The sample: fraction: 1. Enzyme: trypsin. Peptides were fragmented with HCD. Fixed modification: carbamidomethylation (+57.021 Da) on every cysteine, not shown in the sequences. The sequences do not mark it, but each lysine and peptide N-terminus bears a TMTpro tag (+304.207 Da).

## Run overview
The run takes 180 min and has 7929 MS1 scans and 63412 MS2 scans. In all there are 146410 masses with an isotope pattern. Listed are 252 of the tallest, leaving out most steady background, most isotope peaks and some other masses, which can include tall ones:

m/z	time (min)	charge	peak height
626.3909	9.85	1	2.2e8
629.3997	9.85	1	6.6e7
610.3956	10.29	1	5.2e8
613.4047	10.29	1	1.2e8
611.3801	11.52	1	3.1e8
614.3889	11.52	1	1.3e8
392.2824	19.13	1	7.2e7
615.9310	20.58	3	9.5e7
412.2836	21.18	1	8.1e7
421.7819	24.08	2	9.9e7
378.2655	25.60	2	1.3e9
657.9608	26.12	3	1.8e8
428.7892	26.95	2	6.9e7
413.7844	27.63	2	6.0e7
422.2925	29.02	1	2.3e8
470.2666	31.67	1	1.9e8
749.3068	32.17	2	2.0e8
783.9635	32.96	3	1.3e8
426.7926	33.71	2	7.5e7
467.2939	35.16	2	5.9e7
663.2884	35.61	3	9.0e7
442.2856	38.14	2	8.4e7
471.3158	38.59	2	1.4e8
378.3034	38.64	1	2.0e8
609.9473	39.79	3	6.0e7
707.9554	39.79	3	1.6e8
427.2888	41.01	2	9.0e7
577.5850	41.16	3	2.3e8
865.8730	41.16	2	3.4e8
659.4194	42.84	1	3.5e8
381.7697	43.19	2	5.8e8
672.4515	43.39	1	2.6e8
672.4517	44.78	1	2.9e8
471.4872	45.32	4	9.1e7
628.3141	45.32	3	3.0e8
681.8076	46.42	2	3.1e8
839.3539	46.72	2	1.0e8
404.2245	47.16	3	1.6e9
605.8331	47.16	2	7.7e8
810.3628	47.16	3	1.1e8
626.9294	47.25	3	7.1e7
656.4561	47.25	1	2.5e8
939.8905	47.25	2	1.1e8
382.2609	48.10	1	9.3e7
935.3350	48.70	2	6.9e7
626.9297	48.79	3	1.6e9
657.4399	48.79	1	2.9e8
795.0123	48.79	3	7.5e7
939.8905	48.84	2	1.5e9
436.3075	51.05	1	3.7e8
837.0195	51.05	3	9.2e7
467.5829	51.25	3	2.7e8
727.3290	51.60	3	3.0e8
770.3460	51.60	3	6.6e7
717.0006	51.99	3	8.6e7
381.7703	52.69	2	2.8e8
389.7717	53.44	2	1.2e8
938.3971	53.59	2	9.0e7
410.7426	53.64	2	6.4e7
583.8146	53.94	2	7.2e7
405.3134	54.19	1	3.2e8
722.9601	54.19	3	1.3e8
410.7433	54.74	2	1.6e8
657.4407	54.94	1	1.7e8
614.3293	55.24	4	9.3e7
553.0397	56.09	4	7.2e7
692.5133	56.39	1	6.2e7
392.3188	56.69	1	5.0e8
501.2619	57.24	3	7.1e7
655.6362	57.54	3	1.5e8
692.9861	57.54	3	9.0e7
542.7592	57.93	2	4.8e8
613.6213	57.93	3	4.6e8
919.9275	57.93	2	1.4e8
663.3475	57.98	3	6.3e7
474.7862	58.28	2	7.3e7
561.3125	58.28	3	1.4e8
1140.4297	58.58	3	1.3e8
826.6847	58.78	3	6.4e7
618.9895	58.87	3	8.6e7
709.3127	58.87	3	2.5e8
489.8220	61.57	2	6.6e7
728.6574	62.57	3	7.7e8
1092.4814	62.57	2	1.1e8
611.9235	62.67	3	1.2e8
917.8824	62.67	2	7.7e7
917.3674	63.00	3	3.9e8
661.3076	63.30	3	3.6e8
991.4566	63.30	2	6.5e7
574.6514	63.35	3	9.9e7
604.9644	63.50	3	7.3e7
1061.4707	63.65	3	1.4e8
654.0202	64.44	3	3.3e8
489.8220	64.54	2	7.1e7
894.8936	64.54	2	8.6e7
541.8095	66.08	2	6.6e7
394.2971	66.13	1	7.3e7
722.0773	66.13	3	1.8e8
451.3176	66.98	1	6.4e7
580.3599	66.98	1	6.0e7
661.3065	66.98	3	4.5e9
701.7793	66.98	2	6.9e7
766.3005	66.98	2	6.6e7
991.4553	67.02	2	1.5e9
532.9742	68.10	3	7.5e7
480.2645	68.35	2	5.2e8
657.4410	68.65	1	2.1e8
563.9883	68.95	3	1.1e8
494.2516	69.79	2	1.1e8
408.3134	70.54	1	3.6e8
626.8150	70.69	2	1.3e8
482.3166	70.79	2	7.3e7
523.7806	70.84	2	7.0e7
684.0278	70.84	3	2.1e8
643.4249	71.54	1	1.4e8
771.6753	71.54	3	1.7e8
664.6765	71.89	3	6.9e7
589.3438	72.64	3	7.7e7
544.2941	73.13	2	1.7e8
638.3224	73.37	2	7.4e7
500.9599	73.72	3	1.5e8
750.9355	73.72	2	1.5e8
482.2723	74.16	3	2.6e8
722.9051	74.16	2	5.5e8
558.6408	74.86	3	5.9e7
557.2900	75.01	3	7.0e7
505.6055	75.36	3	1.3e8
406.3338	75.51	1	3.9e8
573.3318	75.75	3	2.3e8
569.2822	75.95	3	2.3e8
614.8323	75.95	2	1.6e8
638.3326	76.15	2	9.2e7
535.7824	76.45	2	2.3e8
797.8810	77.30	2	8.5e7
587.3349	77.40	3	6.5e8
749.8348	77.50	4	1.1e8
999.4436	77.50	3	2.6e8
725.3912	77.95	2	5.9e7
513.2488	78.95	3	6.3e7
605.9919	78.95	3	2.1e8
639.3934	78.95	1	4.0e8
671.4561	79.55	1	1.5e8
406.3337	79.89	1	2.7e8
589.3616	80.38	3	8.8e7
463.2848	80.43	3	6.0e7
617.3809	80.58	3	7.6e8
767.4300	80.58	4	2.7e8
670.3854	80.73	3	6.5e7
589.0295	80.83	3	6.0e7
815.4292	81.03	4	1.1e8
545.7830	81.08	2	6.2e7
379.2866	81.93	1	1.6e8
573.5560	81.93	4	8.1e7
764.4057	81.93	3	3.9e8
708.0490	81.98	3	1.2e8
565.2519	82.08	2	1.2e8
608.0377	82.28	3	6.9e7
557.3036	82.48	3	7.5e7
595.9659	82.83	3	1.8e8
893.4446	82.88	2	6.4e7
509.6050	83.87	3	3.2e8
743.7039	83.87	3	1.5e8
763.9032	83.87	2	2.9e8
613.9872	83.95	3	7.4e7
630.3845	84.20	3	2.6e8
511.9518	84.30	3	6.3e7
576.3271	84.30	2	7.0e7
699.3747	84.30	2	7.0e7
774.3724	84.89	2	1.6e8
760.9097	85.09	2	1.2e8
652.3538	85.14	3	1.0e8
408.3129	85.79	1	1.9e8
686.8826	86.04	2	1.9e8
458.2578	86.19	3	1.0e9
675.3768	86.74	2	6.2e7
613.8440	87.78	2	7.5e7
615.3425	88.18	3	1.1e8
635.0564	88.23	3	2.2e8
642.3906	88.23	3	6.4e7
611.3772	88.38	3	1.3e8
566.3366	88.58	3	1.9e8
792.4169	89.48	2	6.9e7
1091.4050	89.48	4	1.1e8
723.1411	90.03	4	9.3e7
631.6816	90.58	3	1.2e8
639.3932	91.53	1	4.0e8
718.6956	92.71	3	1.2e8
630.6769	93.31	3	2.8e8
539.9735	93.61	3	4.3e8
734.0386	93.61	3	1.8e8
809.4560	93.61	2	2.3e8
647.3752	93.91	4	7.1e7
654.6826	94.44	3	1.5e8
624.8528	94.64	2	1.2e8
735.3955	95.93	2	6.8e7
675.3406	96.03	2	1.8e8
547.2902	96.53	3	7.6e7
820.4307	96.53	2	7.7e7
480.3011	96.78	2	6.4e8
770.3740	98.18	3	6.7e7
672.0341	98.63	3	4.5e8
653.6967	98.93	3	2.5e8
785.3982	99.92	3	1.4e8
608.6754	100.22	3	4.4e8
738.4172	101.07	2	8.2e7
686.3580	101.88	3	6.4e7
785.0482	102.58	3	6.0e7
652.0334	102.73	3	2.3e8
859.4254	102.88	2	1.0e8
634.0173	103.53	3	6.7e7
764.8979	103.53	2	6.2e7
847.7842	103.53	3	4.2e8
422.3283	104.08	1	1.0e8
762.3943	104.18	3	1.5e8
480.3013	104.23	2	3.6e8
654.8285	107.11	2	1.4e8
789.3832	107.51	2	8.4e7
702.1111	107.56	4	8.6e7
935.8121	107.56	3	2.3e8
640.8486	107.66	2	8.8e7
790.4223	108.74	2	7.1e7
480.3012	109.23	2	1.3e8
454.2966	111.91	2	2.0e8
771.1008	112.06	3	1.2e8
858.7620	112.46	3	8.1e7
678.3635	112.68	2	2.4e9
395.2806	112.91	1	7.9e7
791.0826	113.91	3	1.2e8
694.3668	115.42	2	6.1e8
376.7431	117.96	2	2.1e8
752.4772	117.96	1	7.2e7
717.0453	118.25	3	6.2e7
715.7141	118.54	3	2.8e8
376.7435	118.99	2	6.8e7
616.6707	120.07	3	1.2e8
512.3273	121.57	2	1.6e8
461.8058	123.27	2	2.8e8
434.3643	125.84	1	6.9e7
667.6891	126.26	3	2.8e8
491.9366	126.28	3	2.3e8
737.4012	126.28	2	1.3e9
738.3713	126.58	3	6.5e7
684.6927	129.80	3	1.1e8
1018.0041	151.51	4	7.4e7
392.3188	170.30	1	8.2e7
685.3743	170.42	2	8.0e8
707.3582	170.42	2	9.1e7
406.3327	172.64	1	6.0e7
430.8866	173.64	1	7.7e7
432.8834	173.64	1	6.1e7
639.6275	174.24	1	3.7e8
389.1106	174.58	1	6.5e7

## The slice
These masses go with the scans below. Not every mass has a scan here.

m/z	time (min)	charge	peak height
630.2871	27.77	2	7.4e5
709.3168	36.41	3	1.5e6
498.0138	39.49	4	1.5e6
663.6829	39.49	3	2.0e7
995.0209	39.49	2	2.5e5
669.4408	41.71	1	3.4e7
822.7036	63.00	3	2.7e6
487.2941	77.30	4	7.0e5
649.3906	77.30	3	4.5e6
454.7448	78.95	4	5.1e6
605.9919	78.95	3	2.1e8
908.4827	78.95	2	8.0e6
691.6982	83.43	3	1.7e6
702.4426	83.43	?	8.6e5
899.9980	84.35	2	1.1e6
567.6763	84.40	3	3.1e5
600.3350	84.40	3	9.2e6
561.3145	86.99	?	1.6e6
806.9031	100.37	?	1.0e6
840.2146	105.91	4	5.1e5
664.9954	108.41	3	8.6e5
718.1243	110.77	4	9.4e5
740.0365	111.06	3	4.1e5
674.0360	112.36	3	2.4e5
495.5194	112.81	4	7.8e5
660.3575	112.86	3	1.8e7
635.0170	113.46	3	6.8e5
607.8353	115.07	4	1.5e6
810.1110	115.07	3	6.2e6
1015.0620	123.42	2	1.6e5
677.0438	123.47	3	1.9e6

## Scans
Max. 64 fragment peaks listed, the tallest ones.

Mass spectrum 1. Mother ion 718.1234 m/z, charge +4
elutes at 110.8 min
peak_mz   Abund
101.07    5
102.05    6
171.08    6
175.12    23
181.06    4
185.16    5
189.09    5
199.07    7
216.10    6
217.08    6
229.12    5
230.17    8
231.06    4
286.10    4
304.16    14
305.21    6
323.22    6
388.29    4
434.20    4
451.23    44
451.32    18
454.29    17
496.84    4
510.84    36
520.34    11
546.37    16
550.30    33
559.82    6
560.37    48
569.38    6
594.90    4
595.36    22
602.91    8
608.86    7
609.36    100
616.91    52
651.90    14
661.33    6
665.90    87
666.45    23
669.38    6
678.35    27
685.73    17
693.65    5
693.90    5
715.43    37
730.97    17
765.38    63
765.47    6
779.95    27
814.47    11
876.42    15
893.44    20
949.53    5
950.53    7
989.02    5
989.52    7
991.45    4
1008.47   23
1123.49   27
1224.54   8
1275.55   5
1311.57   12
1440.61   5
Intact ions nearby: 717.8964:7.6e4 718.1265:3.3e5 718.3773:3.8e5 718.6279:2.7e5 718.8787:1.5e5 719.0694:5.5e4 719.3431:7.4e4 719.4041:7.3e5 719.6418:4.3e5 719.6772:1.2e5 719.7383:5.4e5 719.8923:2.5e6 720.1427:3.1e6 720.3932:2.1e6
Proposed peptides:
  KTS[+79.9663]LVIVESTDDQSQVFER (prob. 65%)
  KT[+79.9663]SLVIVESTDDQSQVFER (prob. 30%)
The doubt is over which residue is modified.
Fragment annotation, taking the likeliest candidate: Imm-Q (101.07), Imm-E (102.05), internal-ST-18 (171.08), y1 (175.12), internal-ST (189.09), internal-ES-18 (199.07), internal-QS (216.10), internal-ES (217.08), internal-VE (229.12), internal-DD (231.06), y2 (304.16), intact tag (305.21), y3-17 (434.20), y3 (451.23), b3-98^2+ (454.29), b4-98^2+ (510.84), y4 (550.30), b4^2+ (559.82), b5-98^2+ (560.37), b5^2+ (609.36), b6-98^2+ (616.91), y5-17 (661.33), b6^2+ (665.90), b7-98^2+ (666.45), y5 (678.35), b7^2+ (715.43), b8-98^2+ (730.97), y6 (765.38), b8^2+ (779.95), b9-18^2+ (814.47), y15^2+ (876.42), y7 (893.44), b12^2+ (989.02), b12^2+ iso1 (989.52), y8-17 (991.45), y8 (1008.47), y9 (1123.49), y10 (1224.54), y11 (1311.57), y12 (1440.61)

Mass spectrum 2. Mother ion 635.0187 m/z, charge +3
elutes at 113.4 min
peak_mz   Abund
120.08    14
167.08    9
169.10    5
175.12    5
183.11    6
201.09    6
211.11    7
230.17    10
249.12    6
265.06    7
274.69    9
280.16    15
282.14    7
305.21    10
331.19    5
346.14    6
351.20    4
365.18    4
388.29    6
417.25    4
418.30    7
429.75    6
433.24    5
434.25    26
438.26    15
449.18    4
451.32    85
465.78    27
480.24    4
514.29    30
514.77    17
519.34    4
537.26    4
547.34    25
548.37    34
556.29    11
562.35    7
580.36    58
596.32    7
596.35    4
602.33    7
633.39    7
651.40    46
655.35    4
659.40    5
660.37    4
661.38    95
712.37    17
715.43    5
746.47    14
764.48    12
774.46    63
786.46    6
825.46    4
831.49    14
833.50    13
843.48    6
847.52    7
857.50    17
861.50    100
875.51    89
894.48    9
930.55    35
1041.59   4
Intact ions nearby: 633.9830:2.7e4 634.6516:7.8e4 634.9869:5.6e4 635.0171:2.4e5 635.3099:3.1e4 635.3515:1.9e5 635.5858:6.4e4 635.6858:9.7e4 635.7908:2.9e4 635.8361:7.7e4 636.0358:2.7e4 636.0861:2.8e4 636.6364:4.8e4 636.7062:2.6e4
Proposed peptides:
  EINITPS[+79.9663]LAEK (prob. 99%)
Fragment annotation: internal-AE (201.09), internal-PS[+79.9663] (265.06), intact tag (305.21), y5-98^2+ (417.25), b1 (434.25), internal-PS[+79.9663]LA (449.18), y1 (451.32), y6-98^2+ (465.78), y6^2+ (514.77), a2 (519.34), b2 (547.34), y7-18^2+ (556.29), y2-18 (562.35), y2 (580.36), a3 (633.39), y3 (651.40), b3 (661.38), y4-18 (746.47), y4 (764.48), b4 (774.46), y5-98 (833.50), a5 (847.52), b5-18 (857.50), b5 (875.51), y6-98 (930.55), b7-98 (1041.59)

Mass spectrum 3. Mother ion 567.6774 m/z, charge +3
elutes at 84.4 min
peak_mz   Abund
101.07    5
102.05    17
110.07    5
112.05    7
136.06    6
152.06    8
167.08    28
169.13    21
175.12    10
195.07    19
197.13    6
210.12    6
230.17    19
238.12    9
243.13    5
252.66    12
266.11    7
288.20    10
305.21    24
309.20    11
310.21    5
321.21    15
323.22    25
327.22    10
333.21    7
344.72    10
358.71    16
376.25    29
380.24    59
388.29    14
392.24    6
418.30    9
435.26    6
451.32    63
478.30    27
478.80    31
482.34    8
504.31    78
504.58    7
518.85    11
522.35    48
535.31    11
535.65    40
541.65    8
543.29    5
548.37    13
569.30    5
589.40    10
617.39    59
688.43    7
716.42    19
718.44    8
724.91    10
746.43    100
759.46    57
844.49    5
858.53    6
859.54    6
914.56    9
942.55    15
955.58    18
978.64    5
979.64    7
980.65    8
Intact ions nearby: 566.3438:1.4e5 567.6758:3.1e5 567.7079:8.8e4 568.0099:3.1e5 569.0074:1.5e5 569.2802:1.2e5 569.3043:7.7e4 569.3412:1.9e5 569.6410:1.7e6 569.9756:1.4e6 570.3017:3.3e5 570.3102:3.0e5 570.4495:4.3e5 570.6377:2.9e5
Proposed peptides:
  AQLEPVAS[-18.0106]PAK (prob. 90%)
Fragment annotation: Imm-Q (101.07), Imm-E (102.05), internal-S[-18.0106]P (167.08), internal-PV-28 (169.13), internal-PV (197.13), internal-AS[-18.0106]P (238.12), internal-LE (243.13), intact tag (305.21), y3^2+ (310.21), y4^2+ (344.72), b1 (376.25), y5^2+ (380.24), y1 (451.32), y7^2+ (478.30), y7^2+ iso1 (478.80), b2 (504.31), y2 (522.35), a3 (589.40), b3 (617.39), y4 (688.43), a4 (718.44), b4 (746.43), y5 (759.46), y6 (858.53), y6 iso1 (859.54), a6 (914.56), b6 (942.55), y7 (955.58)

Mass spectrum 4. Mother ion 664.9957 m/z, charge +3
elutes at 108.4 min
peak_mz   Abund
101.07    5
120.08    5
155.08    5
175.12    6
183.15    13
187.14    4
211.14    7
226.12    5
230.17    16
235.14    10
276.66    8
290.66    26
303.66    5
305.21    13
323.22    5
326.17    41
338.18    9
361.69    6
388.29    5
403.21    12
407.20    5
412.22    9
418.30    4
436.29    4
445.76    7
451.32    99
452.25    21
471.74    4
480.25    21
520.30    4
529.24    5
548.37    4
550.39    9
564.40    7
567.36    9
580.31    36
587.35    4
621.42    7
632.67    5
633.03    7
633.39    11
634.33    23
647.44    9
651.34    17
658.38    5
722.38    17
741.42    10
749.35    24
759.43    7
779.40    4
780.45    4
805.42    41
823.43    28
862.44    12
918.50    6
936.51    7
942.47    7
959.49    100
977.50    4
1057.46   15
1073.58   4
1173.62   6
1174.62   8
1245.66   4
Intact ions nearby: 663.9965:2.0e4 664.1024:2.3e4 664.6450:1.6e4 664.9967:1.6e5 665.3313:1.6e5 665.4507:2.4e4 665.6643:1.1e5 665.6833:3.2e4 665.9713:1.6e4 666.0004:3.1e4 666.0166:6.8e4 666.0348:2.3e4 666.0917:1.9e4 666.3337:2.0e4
Proposed peptides:
  M[+15.9949]QAATLPLDNIS[+79.9663]YR (prob. 98%)
Fragment annotation: Imm-Q (101.07), y1 (175.12), internal-LP-28 (183.15), internal-LP (211.14), intact tag (305.21), y2 (338.18), y3-98 (407.20), b1 (452.25), y8-98^2+ (480.25), y8^2+ (529.24), b2 (580.31), b3-64 (587.35), b3 (651.34), b4-64 (658.38), b4 (722.38), y6-98 (749.35), b5-64 (759.43), b5-18 (805.42), b5 (823.43), y7-98 (862.44), b6-18 (918.50), b6 (936.51), y8-98 (959.49), y8 (1057.46), y10-98 (1173.62), y10-98 iso1 (1174.62)

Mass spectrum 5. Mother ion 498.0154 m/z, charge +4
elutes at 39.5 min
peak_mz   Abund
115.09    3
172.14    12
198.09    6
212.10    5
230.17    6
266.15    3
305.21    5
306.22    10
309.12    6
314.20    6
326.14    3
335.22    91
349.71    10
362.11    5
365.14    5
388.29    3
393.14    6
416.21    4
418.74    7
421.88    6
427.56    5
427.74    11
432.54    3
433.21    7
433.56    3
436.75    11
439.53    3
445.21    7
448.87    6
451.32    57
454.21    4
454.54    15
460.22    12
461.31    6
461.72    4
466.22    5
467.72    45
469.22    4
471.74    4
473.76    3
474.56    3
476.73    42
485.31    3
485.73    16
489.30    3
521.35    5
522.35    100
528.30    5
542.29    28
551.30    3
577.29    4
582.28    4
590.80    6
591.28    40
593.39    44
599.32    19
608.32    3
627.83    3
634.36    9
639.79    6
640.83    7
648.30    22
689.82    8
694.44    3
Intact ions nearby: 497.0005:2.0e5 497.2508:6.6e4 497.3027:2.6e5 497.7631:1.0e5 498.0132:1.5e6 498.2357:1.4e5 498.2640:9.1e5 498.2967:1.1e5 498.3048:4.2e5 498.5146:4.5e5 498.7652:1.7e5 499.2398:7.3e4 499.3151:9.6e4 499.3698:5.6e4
Proposed peptides:
  RPS[+79.9663]ASSPNNTAAK (prob. 85%)
  RPSASS[+79.9663]PNNTAAK (prob. 10%)
The doubt is over which residue is modified.
Fragment annotation, taking the likeliest candidate: internal-PN (212.10), intact tag (305.21), b3-98^2+ (314.20), internal-PNN (326.14), b4-98^2+ (349.71), b5-18^2+ (433.21), b6-98^2+ (436.75), y1 (451.32), b1 (461.31), b6-18^2+ (476.73), b6^2+ (485.73), y2 (522.35), b8-98^2+ (542.29), b8-18^2+ (582.28), b8^2+ (591.28), y3 (593.39), b9-98^2+ (599.32), b9-17^2+ (639.79), b9^2+ (648.30), b10-18^2+ (689.82), y4 (694.44)

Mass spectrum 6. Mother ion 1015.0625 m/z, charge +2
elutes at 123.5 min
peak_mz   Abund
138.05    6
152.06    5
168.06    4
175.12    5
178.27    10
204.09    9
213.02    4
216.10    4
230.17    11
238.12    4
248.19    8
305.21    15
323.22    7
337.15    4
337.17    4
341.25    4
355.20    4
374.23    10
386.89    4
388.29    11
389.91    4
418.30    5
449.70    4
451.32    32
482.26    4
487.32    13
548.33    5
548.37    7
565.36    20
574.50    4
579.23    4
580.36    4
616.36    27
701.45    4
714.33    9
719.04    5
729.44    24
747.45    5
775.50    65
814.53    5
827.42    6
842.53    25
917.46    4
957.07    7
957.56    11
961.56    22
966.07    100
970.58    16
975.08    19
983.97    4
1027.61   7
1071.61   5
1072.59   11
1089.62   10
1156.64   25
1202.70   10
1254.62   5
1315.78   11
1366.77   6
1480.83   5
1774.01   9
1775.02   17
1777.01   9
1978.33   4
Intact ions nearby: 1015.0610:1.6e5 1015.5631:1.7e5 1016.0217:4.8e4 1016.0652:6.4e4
Proposed peptides:
  S[+79.9663]LELIQGEPLNK (prob. 99%)
Fragment annotation: intact tag (305.21), y1 (451.32), b2-98 (487.32), y2-17 (548.33), y2 (565.36), b3-98 (616.36), b3 (714.33), b4-98 (729.44), y4 (775.50), b4 (827.42), b5-98 (842.53), y6 (961.56), prec-98^2+ (966.07), b6-98 (970.58), b7-98 (1027.61), y7-18 (1071.61), y7-17 (1072.59), y7 (1089.62), b8-98 (1156.64), y8 (1202.70), b8 (1254.62), y9 (1315.78), b10-98 (1366.77), b11-98 (1480.83)

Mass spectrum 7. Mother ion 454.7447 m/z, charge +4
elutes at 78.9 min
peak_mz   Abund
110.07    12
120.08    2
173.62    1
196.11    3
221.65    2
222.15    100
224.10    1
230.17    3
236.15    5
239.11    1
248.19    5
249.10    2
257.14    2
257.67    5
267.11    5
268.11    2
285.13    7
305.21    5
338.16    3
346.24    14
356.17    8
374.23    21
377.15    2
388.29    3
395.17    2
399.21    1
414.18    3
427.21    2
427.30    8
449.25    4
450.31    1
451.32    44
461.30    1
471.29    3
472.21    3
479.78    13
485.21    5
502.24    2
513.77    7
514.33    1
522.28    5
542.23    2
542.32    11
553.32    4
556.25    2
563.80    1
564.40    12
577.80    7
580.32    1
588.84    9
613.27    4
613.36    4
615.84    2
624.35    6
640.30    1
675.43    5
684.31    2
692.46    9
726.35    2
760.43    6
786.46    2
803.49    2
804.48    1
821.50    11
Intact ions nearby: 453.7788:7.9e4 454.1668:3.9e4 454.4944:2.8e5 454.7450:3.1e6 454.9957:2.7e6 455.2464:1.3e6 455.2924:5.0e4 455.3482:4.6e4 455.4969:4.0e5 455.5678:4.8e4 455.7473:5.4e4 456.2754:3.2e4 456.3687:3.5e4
Proposed peptides:
  S[+79.9663]PAAFHEQIK (prob. 99%)
Fragment annotation: Imm-H (110.07), Imm-F (120.08), internal-HE-28 (239.11), internal-HE-18 (249.10), internal-FH-28 (257.14), internal-HE (267.11), internal-FH (285.13), intact tag (305.21), internal-AFH (356.17), internal-HEQ-18 (377.15), internal-HEQ (395.17), internal-FHE (414.18), internal-AAFH (427.21), b6-98^2+ (449.25), y1 (451.32), b2-98 (471.29), b1 (472.21), y5^2+ (479.78), internal-AFHE (485.21), b7-98^2+ (513.77), internal-FHEQ (542.23), b3-98 (542.32), y6^2+ (553.32), y2 (564.40), b8-98^2+ (577.80), y7-17^2+ (580.32), y7^2+ (588.84), b4-98 (613.36), y8-17^2+ (615.84), y8^2+ (624.35), b3 (640.30), y3-17 (675.43), y3 (692.46), b5-98 (760.43), y4-18 (803.49), y4-17 (804.48), y4 (821.50)

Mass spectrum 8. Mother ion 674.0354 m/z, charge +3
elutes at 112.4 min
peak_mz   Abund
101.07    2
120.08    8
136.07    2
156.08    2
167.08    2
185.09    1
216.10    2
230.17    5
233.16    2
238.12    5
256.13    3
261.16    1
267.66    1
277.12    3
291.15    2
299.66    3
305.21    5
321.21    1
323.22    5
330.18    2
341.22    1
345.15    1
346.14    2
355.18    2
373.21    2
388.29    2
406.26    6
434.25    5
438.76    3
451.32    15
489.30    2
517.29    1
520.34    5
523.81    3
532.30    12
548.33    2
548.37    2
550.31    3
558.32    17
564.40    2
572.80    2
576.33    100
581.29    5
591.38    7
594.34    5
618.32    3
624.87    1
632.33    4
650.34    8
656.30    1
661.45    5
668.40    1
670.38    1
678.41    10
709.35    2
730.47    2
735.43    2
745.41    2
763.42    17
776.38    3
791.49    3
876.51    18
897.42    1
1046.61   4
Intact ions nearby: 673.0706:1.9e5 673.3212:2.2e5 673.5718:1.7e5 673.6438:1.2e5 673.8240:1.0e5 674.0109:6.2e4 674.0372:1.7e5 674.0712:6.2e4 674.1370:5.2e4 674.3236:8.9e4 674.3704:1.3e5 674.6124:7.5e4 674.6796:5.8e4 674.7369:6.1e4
Proposed peptides:
  SNGSILPSALSAS[+79.9663]K (prob. 99%)
Fragment annotation: internal-PSA-18 (238.12), internal-PSA (256.13), intact tag (305.21), y1 (451.32), y2-98 (520.34), y8-98^2+ (523.81), y8^2+ (572.80), y3-98 (591.38), y2 (618.32), b4-18 (632.33), b4 (650.34), y4-98 (678.41), a5 (735.43), b5-18 (745.41), b5 (763.42), y4 (776.38), y5-98 (791.49), b6 (876.51), y8-98 (1046.61)

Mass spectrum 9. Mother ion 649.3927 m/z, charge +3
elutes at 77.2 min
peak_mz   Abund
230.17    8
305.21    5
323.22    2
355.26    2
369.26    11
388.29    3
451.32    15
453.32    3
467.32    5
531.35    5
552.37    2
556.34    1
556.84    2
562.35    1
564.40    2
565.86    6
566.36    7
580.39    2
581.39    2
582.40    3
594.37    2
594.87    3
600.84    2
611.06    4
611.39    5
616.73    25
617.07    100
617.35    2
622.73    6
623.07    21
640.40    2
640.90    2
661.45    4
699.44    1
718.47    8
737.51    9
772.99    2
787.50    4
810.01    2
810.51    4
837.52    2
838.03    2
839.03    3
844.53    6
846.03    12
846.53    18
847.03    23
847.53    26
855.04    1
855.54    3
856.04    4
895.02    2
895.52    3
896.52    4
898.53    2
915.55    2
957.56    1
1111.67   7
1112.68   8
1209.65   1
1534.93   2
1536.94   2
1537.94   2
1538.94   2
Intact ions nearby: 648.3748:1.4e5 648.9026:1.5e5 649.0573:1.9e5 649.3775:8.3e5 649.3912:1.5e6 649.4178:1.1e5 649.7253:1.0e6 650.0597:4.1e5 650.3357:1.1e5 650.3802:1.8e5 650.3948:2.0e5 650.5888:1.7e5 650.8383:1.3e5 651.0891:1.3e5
Proposed peptides:
  KPVQS[+79.9663]GPLK (prob. 99%)
Fragment annotation: intact tag (305.21), b1^2+ (369.26), y1 (451.32), b3^2+ (467.32), b4^2+ (531.35), y8-98^2+ (556.34), y2 (564.40), b5-98^2+ (565.86), b5-98^2+ iso1 (566.36), b6-98^2+ (594.37), b6-98^2+ iso1 (594.87), prec-98^3+ (616.73), y3 (661.45), b8-98^2+ (699.44), y4 (718.47), b1 (737.51), y5-98 (787.50), y6-98 (915.55), y8-98 (1111.67), y8-98 iso1 (1112.68), y8 (1209.65)

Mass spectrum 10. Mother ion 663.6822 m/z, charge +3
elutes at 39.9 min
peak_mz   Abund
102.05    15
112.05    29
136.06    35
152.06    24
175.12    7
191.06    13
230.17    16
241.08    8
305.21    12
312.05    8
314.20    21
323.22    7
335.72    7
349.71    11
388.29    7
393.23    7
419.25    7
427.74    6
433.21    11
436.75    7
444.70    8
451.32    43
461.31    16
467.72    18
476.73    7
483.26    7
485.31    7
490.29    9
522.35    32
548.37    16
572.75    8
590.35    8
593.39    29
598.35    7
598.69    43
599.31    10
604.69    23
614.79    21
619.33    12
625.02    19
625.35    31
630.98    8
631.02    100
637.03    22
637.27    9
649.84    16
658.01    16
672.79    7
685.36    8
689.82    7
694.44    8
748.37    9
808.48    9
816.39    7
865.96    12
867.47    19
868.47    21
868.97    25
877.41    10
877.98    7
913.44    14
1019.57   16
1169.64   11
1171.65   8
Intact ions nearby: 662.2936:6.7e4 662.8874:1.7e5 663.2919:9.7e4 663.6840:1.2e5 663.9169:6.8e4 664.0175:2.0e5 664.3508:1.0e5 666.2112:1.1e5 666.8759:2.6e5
The same neutral mass as scan 5, at another charge and at about the same time. Recurring here: scan 5's b1, y1, y2, y3 and y4.
Proposed peptides:
  RPS[+79.9663]ASSPNNTAAK (prob. 98%)
Fragment annotation: intact tag (305.21), b3-98^2+ (314.20), b4-98^2+ (349.71), b5-98^2+ (393.23), b5-18^2+ (433.21), b6-98^2+ (436.75), y1 (451.32), b1 (461.31), b6-18^2+ (476.73), y2 (522.35), y3 (593.39), b9-98^2+ (599.31), prec-98^3+ (631.02), b10-98^2+ (649.84), prec-17^3+ (658.01), b11-98^2+ (685.36), b10-18^2+ (689.82), y4 (694.44), y5 (808.48), y7 (1019.57)

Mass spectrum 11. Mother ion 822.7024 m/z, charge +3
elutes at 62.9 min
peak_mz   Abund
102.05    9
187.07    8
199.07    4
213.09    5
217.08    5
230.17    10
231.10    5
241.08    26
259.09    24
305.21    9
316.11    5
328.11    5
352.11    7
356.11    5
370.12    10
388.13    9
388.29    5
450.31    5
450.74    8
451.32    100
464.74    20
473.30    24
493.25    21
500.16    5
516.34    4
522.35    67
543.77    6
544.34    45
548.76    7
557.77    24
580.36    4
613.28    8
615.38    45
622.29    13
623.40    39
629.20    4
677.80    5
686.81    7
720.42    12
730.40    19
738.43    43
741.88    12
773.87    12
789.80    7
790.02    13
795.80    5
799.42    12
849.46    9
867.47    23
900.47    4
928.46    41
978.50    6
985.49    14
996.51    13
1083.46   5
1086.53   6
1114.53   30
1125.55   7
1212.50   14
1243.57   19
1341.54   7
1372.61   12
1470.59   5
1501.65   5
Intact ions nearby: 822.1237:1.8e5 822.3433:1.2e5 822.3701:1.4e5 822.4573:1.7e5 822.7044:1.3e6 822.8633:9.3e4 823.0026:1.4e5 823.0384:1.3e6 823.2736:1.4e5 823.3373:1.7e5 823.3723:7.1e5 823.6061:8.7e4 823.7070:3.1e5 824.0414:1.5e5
Proposed peptides:
  PAAADS[+79.9663]EGEEEEEDTAK (prob. 99%)
Fragment annotation: Imm-E (102.05), internal-AD (187.07), internal-DT-18 (199.07), internal-DT (217.08), internal-EE-28 (231.10), internal-EE-18 (241.08), internal-EE (259.09), intact tag (305.21), internal-EGE (316.11), internal-EEE-18 (370.12), internal-EEE (388.13), y1 (451.32), b2 (473.30), a3 (516.34), y2 (522.35), b3 (544.34), b4 (615.38), y3 (623.40), y4-18 (720.42), b5 (730.40), y4 (738.43), b6-98 (799.42), y5-18 (849.46), y5 (867.47), b7-98 (928.46), y6-18 (978.50), b8-98 (985.49), y6 (996.51), b8 (1083.46), b9-98 (1114.53), y7 (1125.55), b9 (1212.50), b10-98 (1243.57), b10 (1341.54), b11-98 (1372.61), b11 (1470.59), b12-98 (1501.65)

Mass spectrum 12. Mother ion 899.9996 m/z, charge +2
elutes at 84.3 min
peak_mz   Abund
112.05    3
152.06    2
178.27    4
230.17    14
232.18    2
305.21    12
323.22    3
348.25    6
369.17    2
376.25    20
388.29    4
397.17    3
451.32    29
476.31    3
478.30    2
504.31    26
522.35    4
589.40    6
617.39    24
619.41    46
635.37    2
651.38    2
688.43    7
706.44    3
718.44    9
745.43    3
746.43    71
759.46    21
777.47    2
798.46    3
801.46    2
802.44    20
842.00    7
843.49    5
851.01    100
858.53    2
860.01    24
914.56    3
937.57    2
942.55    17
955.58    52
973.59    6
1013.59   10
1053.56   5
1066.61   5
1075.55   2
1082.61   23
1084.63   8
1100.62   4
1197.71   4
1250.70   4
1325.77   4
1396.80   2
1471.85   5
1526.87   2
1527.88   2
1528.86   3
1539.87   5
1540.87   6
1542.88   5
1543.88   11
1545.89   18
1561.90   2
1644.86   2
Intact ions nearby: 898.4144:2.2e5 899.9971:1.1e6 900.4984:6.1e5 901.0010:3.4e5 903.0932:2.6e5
Relative to scan 3, this peptide measures about 97.97 Da heavier. The peaks in common include scan 3's b1, b2, b3, b4, b6, y1 and y2. Shifted by that mass: scan 3's y7 to 1053.56.
Proposed peptides:
  AQLEPVAS[+79.9663]PAK (prob. 99%)
Fragment annotation: intact tag (305.21), a1 (348.25), b1 (376.25), y1 (451.32), a2 (476.31), y7-98^2+ (478.30), b2 (504.31), y2 (522.35), a3 (589.40), b3 (617.39), y3 (619.41), y4-98 (688.43), a4 (718.44), b4 (746.43), y5-98 (759.46), b5 (843.49), prec-98^2+ (851.01), y6-98 (858.53), a6 (914.56), b6 (942.55), y7-98 (955.58), b7 (1013.59), y7 (1053.56), b8-98 (1082.61), y8-98 (1084.63), y9-98 (1197.71), b10-98 (1250.70), y10-98 (1325.77)

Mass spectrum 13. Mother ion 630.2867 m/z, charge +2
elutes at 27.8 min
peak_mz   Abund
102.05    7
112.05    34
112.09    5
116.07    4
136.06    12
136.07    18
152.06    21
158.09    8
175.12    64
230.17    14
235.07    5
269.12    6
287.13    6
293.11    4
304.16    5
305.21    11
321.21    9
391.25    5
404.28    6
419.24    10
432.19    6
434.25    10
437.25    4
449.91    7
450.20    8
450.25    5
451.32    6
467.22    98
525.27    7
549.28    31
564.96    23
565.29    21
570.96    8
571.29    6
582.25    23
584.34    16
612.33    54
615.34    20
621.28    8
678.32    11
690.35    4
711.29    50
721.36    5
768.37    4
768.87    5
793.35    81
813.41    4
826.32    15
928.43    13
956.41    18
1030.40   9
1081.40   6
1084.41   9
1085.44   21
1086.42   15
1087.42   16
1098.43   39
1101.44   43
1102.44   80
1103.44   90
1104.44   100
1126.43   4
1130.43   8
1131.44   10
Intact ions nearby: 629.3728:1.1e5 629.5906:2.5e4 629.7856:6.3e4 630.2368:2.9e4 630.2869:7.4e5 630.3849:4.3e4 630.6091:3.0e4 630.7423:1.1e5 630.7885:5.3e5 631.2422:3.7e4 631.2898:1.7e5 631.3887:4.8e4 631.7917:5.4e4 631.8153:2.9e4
Proposed peptides:
  EDEDYER (prob. 99%)
Fragment annotation: Imm-E (102.05), Imm-R-17 (112.09), Imm-Y (136.07), y1-17 (158.09), y1 (175.12), y2-17 (287.13), y2 (304.16), intact tag (305.21), b1 (434.25), y3-17 (450.20), y3 (467.22), b2 (549.28), y4 (582.25), prec-18^2+ (621.28), b3 (678.32), y5 (711.29), b4 (793.35), y6 (826.32), b5 (956.41), b6 (1085.44)

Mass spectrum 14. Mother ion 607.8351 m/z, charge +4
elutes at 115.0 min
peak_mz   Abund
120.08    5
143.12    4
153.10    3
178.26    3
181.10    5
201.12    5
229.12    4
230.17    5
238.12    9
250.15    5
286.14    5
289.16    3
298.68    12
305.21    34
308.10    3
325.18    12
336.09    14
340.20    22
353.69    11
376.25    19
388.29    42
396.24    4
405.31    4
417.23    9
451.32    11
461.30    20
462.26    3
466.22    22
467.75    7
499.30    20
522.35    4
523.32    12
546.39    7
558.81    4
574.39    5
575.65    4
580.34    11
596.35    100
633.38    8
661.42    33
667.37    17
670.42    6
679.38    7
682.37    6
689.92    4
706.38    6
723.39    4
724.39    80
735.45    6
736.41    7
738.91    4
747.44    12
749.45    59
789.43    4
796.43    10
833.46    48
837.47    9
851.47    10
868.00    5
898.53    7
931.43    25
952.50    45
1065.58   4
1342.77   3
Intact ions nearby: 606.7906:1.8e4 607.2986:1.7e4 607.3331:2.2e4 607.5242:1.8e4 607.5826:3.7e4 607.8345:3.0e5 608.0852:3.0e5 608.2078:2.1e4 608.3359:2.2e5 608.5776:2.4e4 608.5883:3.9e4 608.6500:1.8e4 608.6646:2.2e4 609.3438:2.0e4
Proposed peptides:
  AFGSGIDIKPGT[+79.9663]PPIGGR (prob. 99%)
Fragment annotation: Imm-F (120.08), internal-ID-28 (201.12), internal-ID (229.12), y5^2+ (250.15), internal-GID (286.14), y3 (289.16), y6^2+ (298.68), intact tag (305.21), internal-PIGG (325.18), internal-PGT[+79.9663] (336.09), y7-98^2+ (340.20), b1 (376.25), y9-98^2+ (417.23), y9^2+ (466.22), y5 (499.30), b2 (523.32), internal-IK (546.39), b3 (580.34), y6 (596.35), y10-98^2+ (633.38), internal-DIK (661.42), b4 (667.37), y7-98 (679.38), y10^2+ (682.37), y11-98^2+ (689.92), b5-18 (706.38), b5 (724.39), y8-98 (736.41), y11^2+ (738.91), y12-98^2+ (747.44), b9^2+ (749.45), y12^2+ (796.43), y9-98 (833.46), b6 (837.47), b12-98^2+ (868.00), y9 (931.43), b7 (952.50), b8 (1065.58)

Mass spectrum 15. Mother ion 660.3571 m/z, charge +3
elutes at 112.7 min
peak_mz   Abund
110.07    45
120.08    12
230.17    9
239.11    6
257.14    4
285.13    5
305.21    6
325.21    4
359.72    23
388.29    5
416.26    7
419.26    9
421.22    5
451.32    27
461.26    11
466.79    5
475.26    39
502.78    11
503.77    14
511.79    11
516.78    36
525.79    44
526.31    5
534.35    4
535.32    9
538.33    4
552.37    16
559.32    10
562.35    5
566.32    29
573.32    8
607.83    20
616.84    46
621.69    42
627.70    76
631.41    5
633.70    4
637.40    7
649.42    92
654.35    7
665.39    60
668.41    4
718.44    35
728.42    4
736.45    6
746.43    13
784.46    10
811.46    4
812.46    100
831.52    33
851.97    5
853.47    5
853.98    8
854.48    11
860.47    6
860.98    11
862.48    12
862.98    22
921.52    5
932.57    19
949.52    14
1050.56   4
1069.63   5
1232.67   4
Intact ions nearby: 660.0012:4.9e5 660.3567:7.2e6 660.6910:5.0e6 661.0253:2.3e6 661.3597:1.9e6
Proposed peptides:
  NFVFHTLS[+79.9663]PTK (prob. 95%)
Fragment annotation: Imm-H (110.07), Imm-F (120.08), internal-HT (239.11), internal-FH-28 (257.14), internal-FH (285.13), intact tag (305.21), y3^2+ (325.21), y4-98^2+ (359.72), y5-98^2+ (416.26), b1 (419.26), y1 (451.32), y6-98^2+ (466.79), b5^2+ (475.26), b6-18^2+ (516.78), b6^2+ (525.79), y2-18 (534.35), y7-98^2+ (535.32), a2 (538.33), y2 (552.37), b2 (566.32), b7-18^2+ (573.32), b8-98^2+ (616.84), prec-98^3+ (627.70), y3-18 (631.41), a3 (637.40), y3 (649.42), prec-18^3+ (654.35), b3 (665.39), y4-98 (718.44), a4 (784.46), b4 (812.46), y5-98 (831.52), a5 (921.52), y6-98 (932.57), b5 (949.52), b6 (1050.56), y7-98 (1069.63), b8-98 (1232.67)

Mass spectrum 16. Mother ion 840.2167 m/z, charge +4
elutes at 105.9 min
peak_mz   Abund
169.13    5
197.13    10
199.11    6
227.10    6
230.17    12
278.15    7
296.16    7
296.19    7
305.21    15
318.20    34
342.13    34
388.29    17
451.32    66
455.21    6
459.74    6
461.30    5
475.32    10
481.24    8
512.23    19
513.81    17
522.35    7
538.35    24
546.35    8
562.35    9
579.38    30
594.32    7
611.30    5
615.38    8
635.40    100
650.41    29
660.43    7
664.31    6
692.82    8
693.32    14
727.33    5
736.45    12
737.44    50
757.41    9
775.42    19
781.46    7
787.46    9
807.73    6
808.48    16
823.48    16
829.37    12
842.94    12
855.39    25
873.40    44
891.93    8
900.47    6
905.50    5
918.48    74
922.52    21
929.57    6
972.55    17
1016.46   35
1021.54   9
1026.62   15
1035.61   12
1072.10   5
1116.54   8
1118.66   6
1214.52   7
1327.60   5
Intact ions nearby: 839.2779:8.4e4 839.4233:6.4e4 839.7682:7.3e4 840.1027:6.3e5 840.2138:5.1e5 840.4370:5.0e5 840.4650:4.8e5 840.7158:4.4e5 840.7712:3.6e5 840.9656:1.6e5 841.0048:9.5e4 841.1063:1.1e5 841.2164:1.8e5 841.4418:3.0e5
Proposed peptides:
  GIAS[+79.9663]TSDPPTANIKPTPVVSTPSK (prob. 65%)
  GIASTS[+79.9663]DPPTANIKPTPVVSTPSK (prob. 15%)
  GIAST[+79.9663]SDPPTANIKPTPVVSTPSK (prob. 10%)
The doubt is over which residue is modified.
Fragment annotation, taking the likeliest candidate: internal-PV-28 (169.13), internal-PV (197.13), internal-PT (199.11), internal-PPT-18 (278.15), internal-PPT (296.16), internal-PVV (296.19), intact tag (305.21), y3^2+ (318.20), y1 (451.32), b2 (475.32), internal-PPTAN (481.24), y2 (538.35), b3 (546.35), internal-PPTANI (594.32), b4-98 (615.38), y3 (635.40), internal-NIK (660.43), y4 (736.45), y17^3+ (781.46), y5 (823.48), b7-98 (918.48), internal-PTANIK (929.57), b14-98^2+ (972.55), b7 (1016.46), b14^2+ (1021.54), y8 (1118.66)

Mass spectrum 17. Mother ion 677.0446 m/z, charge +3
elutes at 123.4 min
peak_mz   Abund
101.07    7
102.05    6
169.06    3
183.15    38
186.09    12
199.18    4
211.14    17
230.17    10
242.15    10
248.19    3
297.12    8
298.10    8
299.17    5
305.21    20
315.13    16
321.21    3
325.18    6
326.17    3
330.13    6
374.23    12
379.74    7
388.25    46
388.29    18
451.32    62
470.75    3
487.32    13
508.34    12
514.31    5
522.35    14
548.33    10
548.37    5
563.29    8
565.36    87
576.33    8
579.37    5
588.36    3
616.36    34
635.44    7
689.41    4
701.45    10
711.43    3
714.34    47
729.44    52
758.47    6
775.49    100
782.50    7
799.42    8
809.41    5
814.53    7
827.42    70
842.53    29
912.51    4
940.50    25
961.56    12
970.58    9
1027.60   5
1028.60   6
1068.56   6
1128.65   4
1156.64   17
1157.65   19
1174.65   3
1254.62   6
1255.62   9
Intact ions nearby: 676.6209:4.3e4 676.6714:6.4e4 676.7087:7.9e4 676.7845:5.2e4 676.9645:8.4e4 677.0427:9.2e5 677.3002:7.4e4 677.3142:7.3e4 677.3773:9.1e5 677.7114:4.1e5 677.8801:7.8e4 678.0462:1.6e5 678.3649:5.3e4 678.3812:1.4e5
The same neutral mass as scan 6, at another charge and at about the same time. The peaks in common include that scan's b3, b4, b8, y1, y2, y4 and y6.
Proposed peptides:
  S[+79.9663]LELIQGEPLNK (prob. 98%)
Fragment annotation: Imm-Q (101.07), Imm-E (102.05), internal-PL-28 (183.15), internal-QG (186.09), internal-PL (211.14), internal-IQ (242.15), internal-QGE-18 (297.12), internal-IQG (299.17), intact tag (305.21), internal-QGE (315.13), internal-PLN (325.18), y4-17^2+ (379.74), y4^2+ (388.25), y1 (451.32), b2-98 (487.32), y2-17 (548.33), y2 (565.36), b3-98 (616.36), b3 (714.34), b4-98 (729.44), y4-17 (758.47), y4 (775.49), a4 (799.42), b4-18 (809.41), b4 (827.42), b5-98 (842.53), a5 (912.51), b5 (940.50), y6 (961.56), b6-98 (970.58), b7-98 (1027.60), b7-98 iso1 (1028.60), b6 (1068.56), b8-98 (1156.64), b8-98 iso1 (1157.65), b8 (1254.62), b8 iso1 (1255.62)

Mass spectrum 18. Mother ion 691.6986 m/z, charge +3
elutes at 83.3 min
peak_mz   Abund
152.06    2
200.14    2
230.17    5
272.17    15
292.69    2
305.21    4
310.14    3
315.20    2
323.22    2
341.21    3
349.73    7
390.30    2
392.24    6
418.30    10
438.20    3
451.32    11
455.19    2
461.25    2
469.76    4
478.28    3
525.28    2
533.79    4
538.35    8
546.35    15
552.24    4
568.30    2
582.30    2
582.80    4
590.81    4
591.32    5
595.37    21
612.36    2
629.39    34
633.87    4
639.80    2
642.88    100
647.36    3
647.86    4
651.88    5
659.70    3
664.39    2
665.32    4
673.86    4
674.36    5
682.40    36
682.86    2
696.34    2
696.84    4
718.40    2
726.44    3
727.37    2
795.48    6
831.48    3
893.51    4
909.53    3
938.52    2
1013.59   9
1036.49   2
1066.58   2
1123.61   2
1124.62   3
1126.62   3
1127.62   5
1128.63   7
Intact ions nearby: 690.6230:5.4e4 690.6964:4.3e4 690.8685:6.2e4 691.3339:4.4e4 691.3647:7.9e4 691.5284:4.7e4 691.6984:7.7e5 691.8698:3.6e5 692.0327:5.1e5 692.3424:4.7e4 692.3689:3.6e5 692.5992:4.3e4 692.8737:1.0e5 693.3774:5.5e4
Proposed peptides:
  LQT[+79.9663]PPDQNLSGSK (prob. 99%)
Fragment annotation: intact tag (305.21), internal-PPD (310.14), a1 (390.30), b1 (418.30), internal-PPDQ (438.20), y1 (451.32), internal-PDQN (455.19), y2 (538.35), b2 (546.35), internal-PPDQN (552.24), y3 (595.37), b3-98 (629.39), y4-18 (664.39), internal-PPDQNL (665.32), y10^2+ (673.86), y10^2+ iso1 (674.36), y4 (682.40), b4-98 (726.44), b3 (727.37), y5 (795.48), y6 (909.53), b6-98 (938.52), b6 (1036.49), b7-98 (1066.58)

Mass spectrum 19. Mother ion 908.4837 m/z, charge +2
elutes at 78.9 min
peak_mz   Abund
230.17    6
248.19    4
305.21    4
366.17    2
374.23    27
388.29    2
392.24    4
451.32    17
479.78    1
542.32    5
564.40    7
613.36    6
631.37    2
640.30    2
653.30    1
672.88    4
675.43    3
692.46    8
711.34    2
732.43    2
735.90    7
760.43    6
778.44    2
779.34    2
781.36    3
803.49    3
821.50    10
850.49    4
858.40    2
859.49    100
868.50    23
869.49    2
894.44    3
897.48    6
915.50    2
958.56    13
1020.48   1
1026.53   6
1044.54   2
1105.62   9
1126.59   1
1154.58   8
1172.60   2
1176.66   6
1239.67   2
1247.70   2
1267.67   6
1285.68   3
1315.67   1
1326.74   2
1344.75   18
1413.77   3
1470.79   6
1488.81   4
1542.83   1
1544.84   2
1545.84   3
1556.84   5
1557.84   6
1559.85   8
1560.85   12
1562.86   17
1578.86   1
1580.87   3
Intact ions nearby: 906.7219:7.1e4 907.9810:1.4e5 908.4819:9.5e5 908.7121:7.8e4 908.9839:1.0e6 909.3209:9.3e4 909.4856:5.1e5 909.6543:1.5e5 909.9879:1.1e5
Same neutral mass as scan 7, in a different charge state and at about the same time. Shared peaks include scan 7's b3, y1, y2, y3, y4 and y5^2+.
Proposed peptides:
  S[+79.9663]PAAFHEQIK (prob. 99%)
Fragment annotation: intact tag (305.21), y1 (451.32), y5^2+ (479.78), b3-98 (542.32), y2 (564.40), b4-98 (613.36), b3 (640.30), internal-PAAFHE (653.30), y9^2+ (672.88), y3-17 (675.43), y3 (692.46), b4 (711.34), b5-98 (760.43), y4-18 (803.49), y4 (821.50), b5 (858.40), prec-98^2+ (859.49), b6-98 (897.48), y5 (958.56), b7-98 (1026.53), y6 (1105.62), b8-98 (1154.58), y7 (1176.66), y8 (1247.70), b9-98 (1267.67), y9-18 (1326.74), y9 (1344.75)

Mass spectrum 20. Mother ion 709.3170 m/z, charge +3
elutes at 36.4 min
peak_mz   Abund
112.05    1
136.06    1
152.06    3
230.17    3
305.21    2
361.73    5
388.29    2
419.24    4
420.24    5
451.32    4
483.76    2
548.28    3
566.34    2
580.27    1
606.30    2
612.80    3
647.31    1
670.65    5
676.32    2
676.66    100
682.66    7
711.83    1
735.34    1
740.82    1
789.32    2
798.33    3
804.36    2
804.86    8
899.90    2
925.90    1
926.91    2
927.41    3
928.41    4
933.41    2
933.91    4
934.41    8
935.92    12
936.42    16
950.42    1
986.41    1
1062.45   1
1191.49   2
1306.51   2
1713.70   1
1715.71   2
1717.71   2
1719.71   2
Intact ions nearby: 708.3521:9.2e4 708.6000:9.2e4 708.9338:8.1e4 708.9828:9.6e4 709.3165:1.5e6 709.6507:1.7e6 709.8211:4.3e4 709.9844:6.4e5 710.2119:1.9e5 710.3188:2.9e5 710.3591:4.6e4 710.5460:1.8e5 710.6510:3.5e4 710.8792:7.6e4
Proposed peptides:
  DGEES[+79.9663]EEEDRDK (prob. 99%)
Fragment annotation: intact tag (305.21), y3^2+ (361.73), y4^2+ (419.24), b1 (420.24), y1 (451.32), y5^2+ (483.76), y6^2+ (548.28), y2 (566.34), b3 (606.30), y7^2+ (612.80), y8-98^2+ (647.31), prec-98^3+ (676.66), y9-98^2+ (711.83), b4 (735.34), b11-98^2+ (789.32), b5-98 (804.36), y11-98^2+ (804.86), b6-98 (933.41), b7-98 (1062.45), b8-98 (1191.49), b9-98 (1306.51)

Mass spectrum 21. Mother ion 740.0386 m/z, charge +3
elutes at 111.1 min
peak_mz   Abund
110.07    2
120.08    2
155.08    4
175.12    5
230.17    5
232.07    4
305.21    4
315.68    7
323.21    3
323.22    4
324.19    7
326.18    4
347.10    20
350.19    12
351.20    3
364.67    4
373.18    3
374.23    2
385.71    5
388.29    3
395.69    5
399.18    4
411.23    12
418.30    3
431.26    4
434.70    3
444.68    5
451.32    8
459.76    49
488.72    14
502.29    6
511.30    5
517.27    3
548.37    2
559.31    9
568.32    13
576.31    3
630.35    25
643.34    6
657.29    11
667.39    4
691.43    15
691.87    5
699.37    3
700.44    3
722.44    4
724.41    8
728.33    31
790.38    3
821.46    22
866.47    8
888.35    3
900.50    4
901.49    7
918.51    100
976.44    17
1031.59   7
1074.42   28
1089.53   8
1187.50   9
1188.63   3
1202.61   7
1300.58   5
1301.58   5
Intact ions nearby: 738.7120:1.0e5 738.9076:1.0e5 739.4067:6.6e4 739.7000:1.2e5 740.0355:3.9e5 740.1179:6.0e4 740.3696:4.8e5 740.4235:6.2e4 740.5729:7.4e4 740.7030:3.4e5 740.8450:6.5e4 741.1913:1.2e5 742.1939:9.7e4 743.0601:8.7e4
Proposed peptides:
  GS[+79.9663]AGACADLLPPGVGPAPAR (prob. 98%)
Fragment annotation: internal-PG (155.08), y1 (175.12), internal-AC (232.07), intact tag (305.21), y3-17 (326.18), internal-CAD (347.10), internal-PPGV (351.20), y9^2+ (411.23), b2-98 (431.26), y10^2+ (459.76), b3-98 (502.29), y5 (511.30), b4-98 (559.31), y6 (568.32), y13^2+ (630.35), b4 (657.29), y7 (667.39), y8 (724.41), b5 (728.33), b6-98 (790.38), y9 (821.46), b6 (888.35), y10-17 (901.49), y10 (918.51), b8-98 (976.44), y11 (1031.59), b8 (1074.42), b9-98 (1089.53), b9 (1187.50), b10-98 (1202.61), b10 (1300.58), b10 iso1 (1301.58)

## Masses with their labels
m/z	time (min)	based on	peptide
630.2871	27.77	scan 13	EDEDYER
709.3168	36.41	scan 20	DGEES[+79.9663]EEEDRDK
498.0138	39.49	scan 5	RPS[+79.9663]ASSPNNTAAK (site uncertain)
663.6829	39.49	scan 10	RPS[+79.9663]ASSPNNTAAK
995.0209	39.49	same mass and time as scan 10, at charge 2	RPS[+79.9663]ASSPNNTAAK
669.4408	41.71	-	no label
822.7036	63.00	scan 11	PAAADS[+79.9663]EGEEEEEDTAK
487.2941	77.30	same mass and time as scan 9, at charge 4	KPVQS[+79.9663]GPLK
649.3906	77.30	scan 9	KPVQS[+79.9663]GPLK
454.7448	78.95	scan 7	S[+79.9663]PAAFHEQIK
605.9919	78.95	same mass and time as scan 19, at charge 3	S[+79.9663]PAAFHEQIK
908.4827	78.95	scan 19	S[+79.9663]PAAFHEQIK
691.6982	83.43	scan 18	LQT[+79.9663]PPDQNLSGSK
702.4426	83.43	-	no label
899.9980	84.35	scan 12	AQLEPVAS[+79.9663]PAK
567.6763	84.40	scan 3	AQLEPVAS[-18.0106]PAK
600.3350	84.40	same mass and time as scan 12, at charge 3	AQLEPVAS[+79.9663]PAK
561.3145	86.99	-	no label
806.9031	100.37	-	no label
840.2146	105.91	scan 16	GIAS[+79.9663]TSDPPTANIKPTPVVSTPSK (site uncertain)
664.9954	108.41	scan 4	M[+15.9949]QAATLPLDNIS[+79.9663]YR
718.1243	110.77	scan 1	KTS[+79.9663]LVIVESTDDQSQVFER (site uncertain)
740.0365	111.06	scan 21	GS[+79.9663]AGACADLLPPGVGPAPAR
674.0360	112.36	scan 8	SNGSILPSALSAS[+79.9663]K
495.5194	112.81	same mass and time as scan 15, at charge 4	NFVFHTLS[+79.9663]PTK
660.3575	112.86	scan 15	NFVFHTLS[+79.9663]PTK
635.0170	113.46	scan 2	EINITPS[+79.9663]LAEK
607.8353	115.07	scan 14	AFGSGIDIKPGT[+79.9663]PPIGGR
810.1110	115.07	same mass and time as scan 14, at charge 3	AFGSGIDIKPGT[+79.9663]PPIGGR
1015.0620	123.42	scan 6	S[+79.9663]LELIQGEPLNK
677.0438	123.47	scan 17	S[+79.9663]LELIQGEPLNK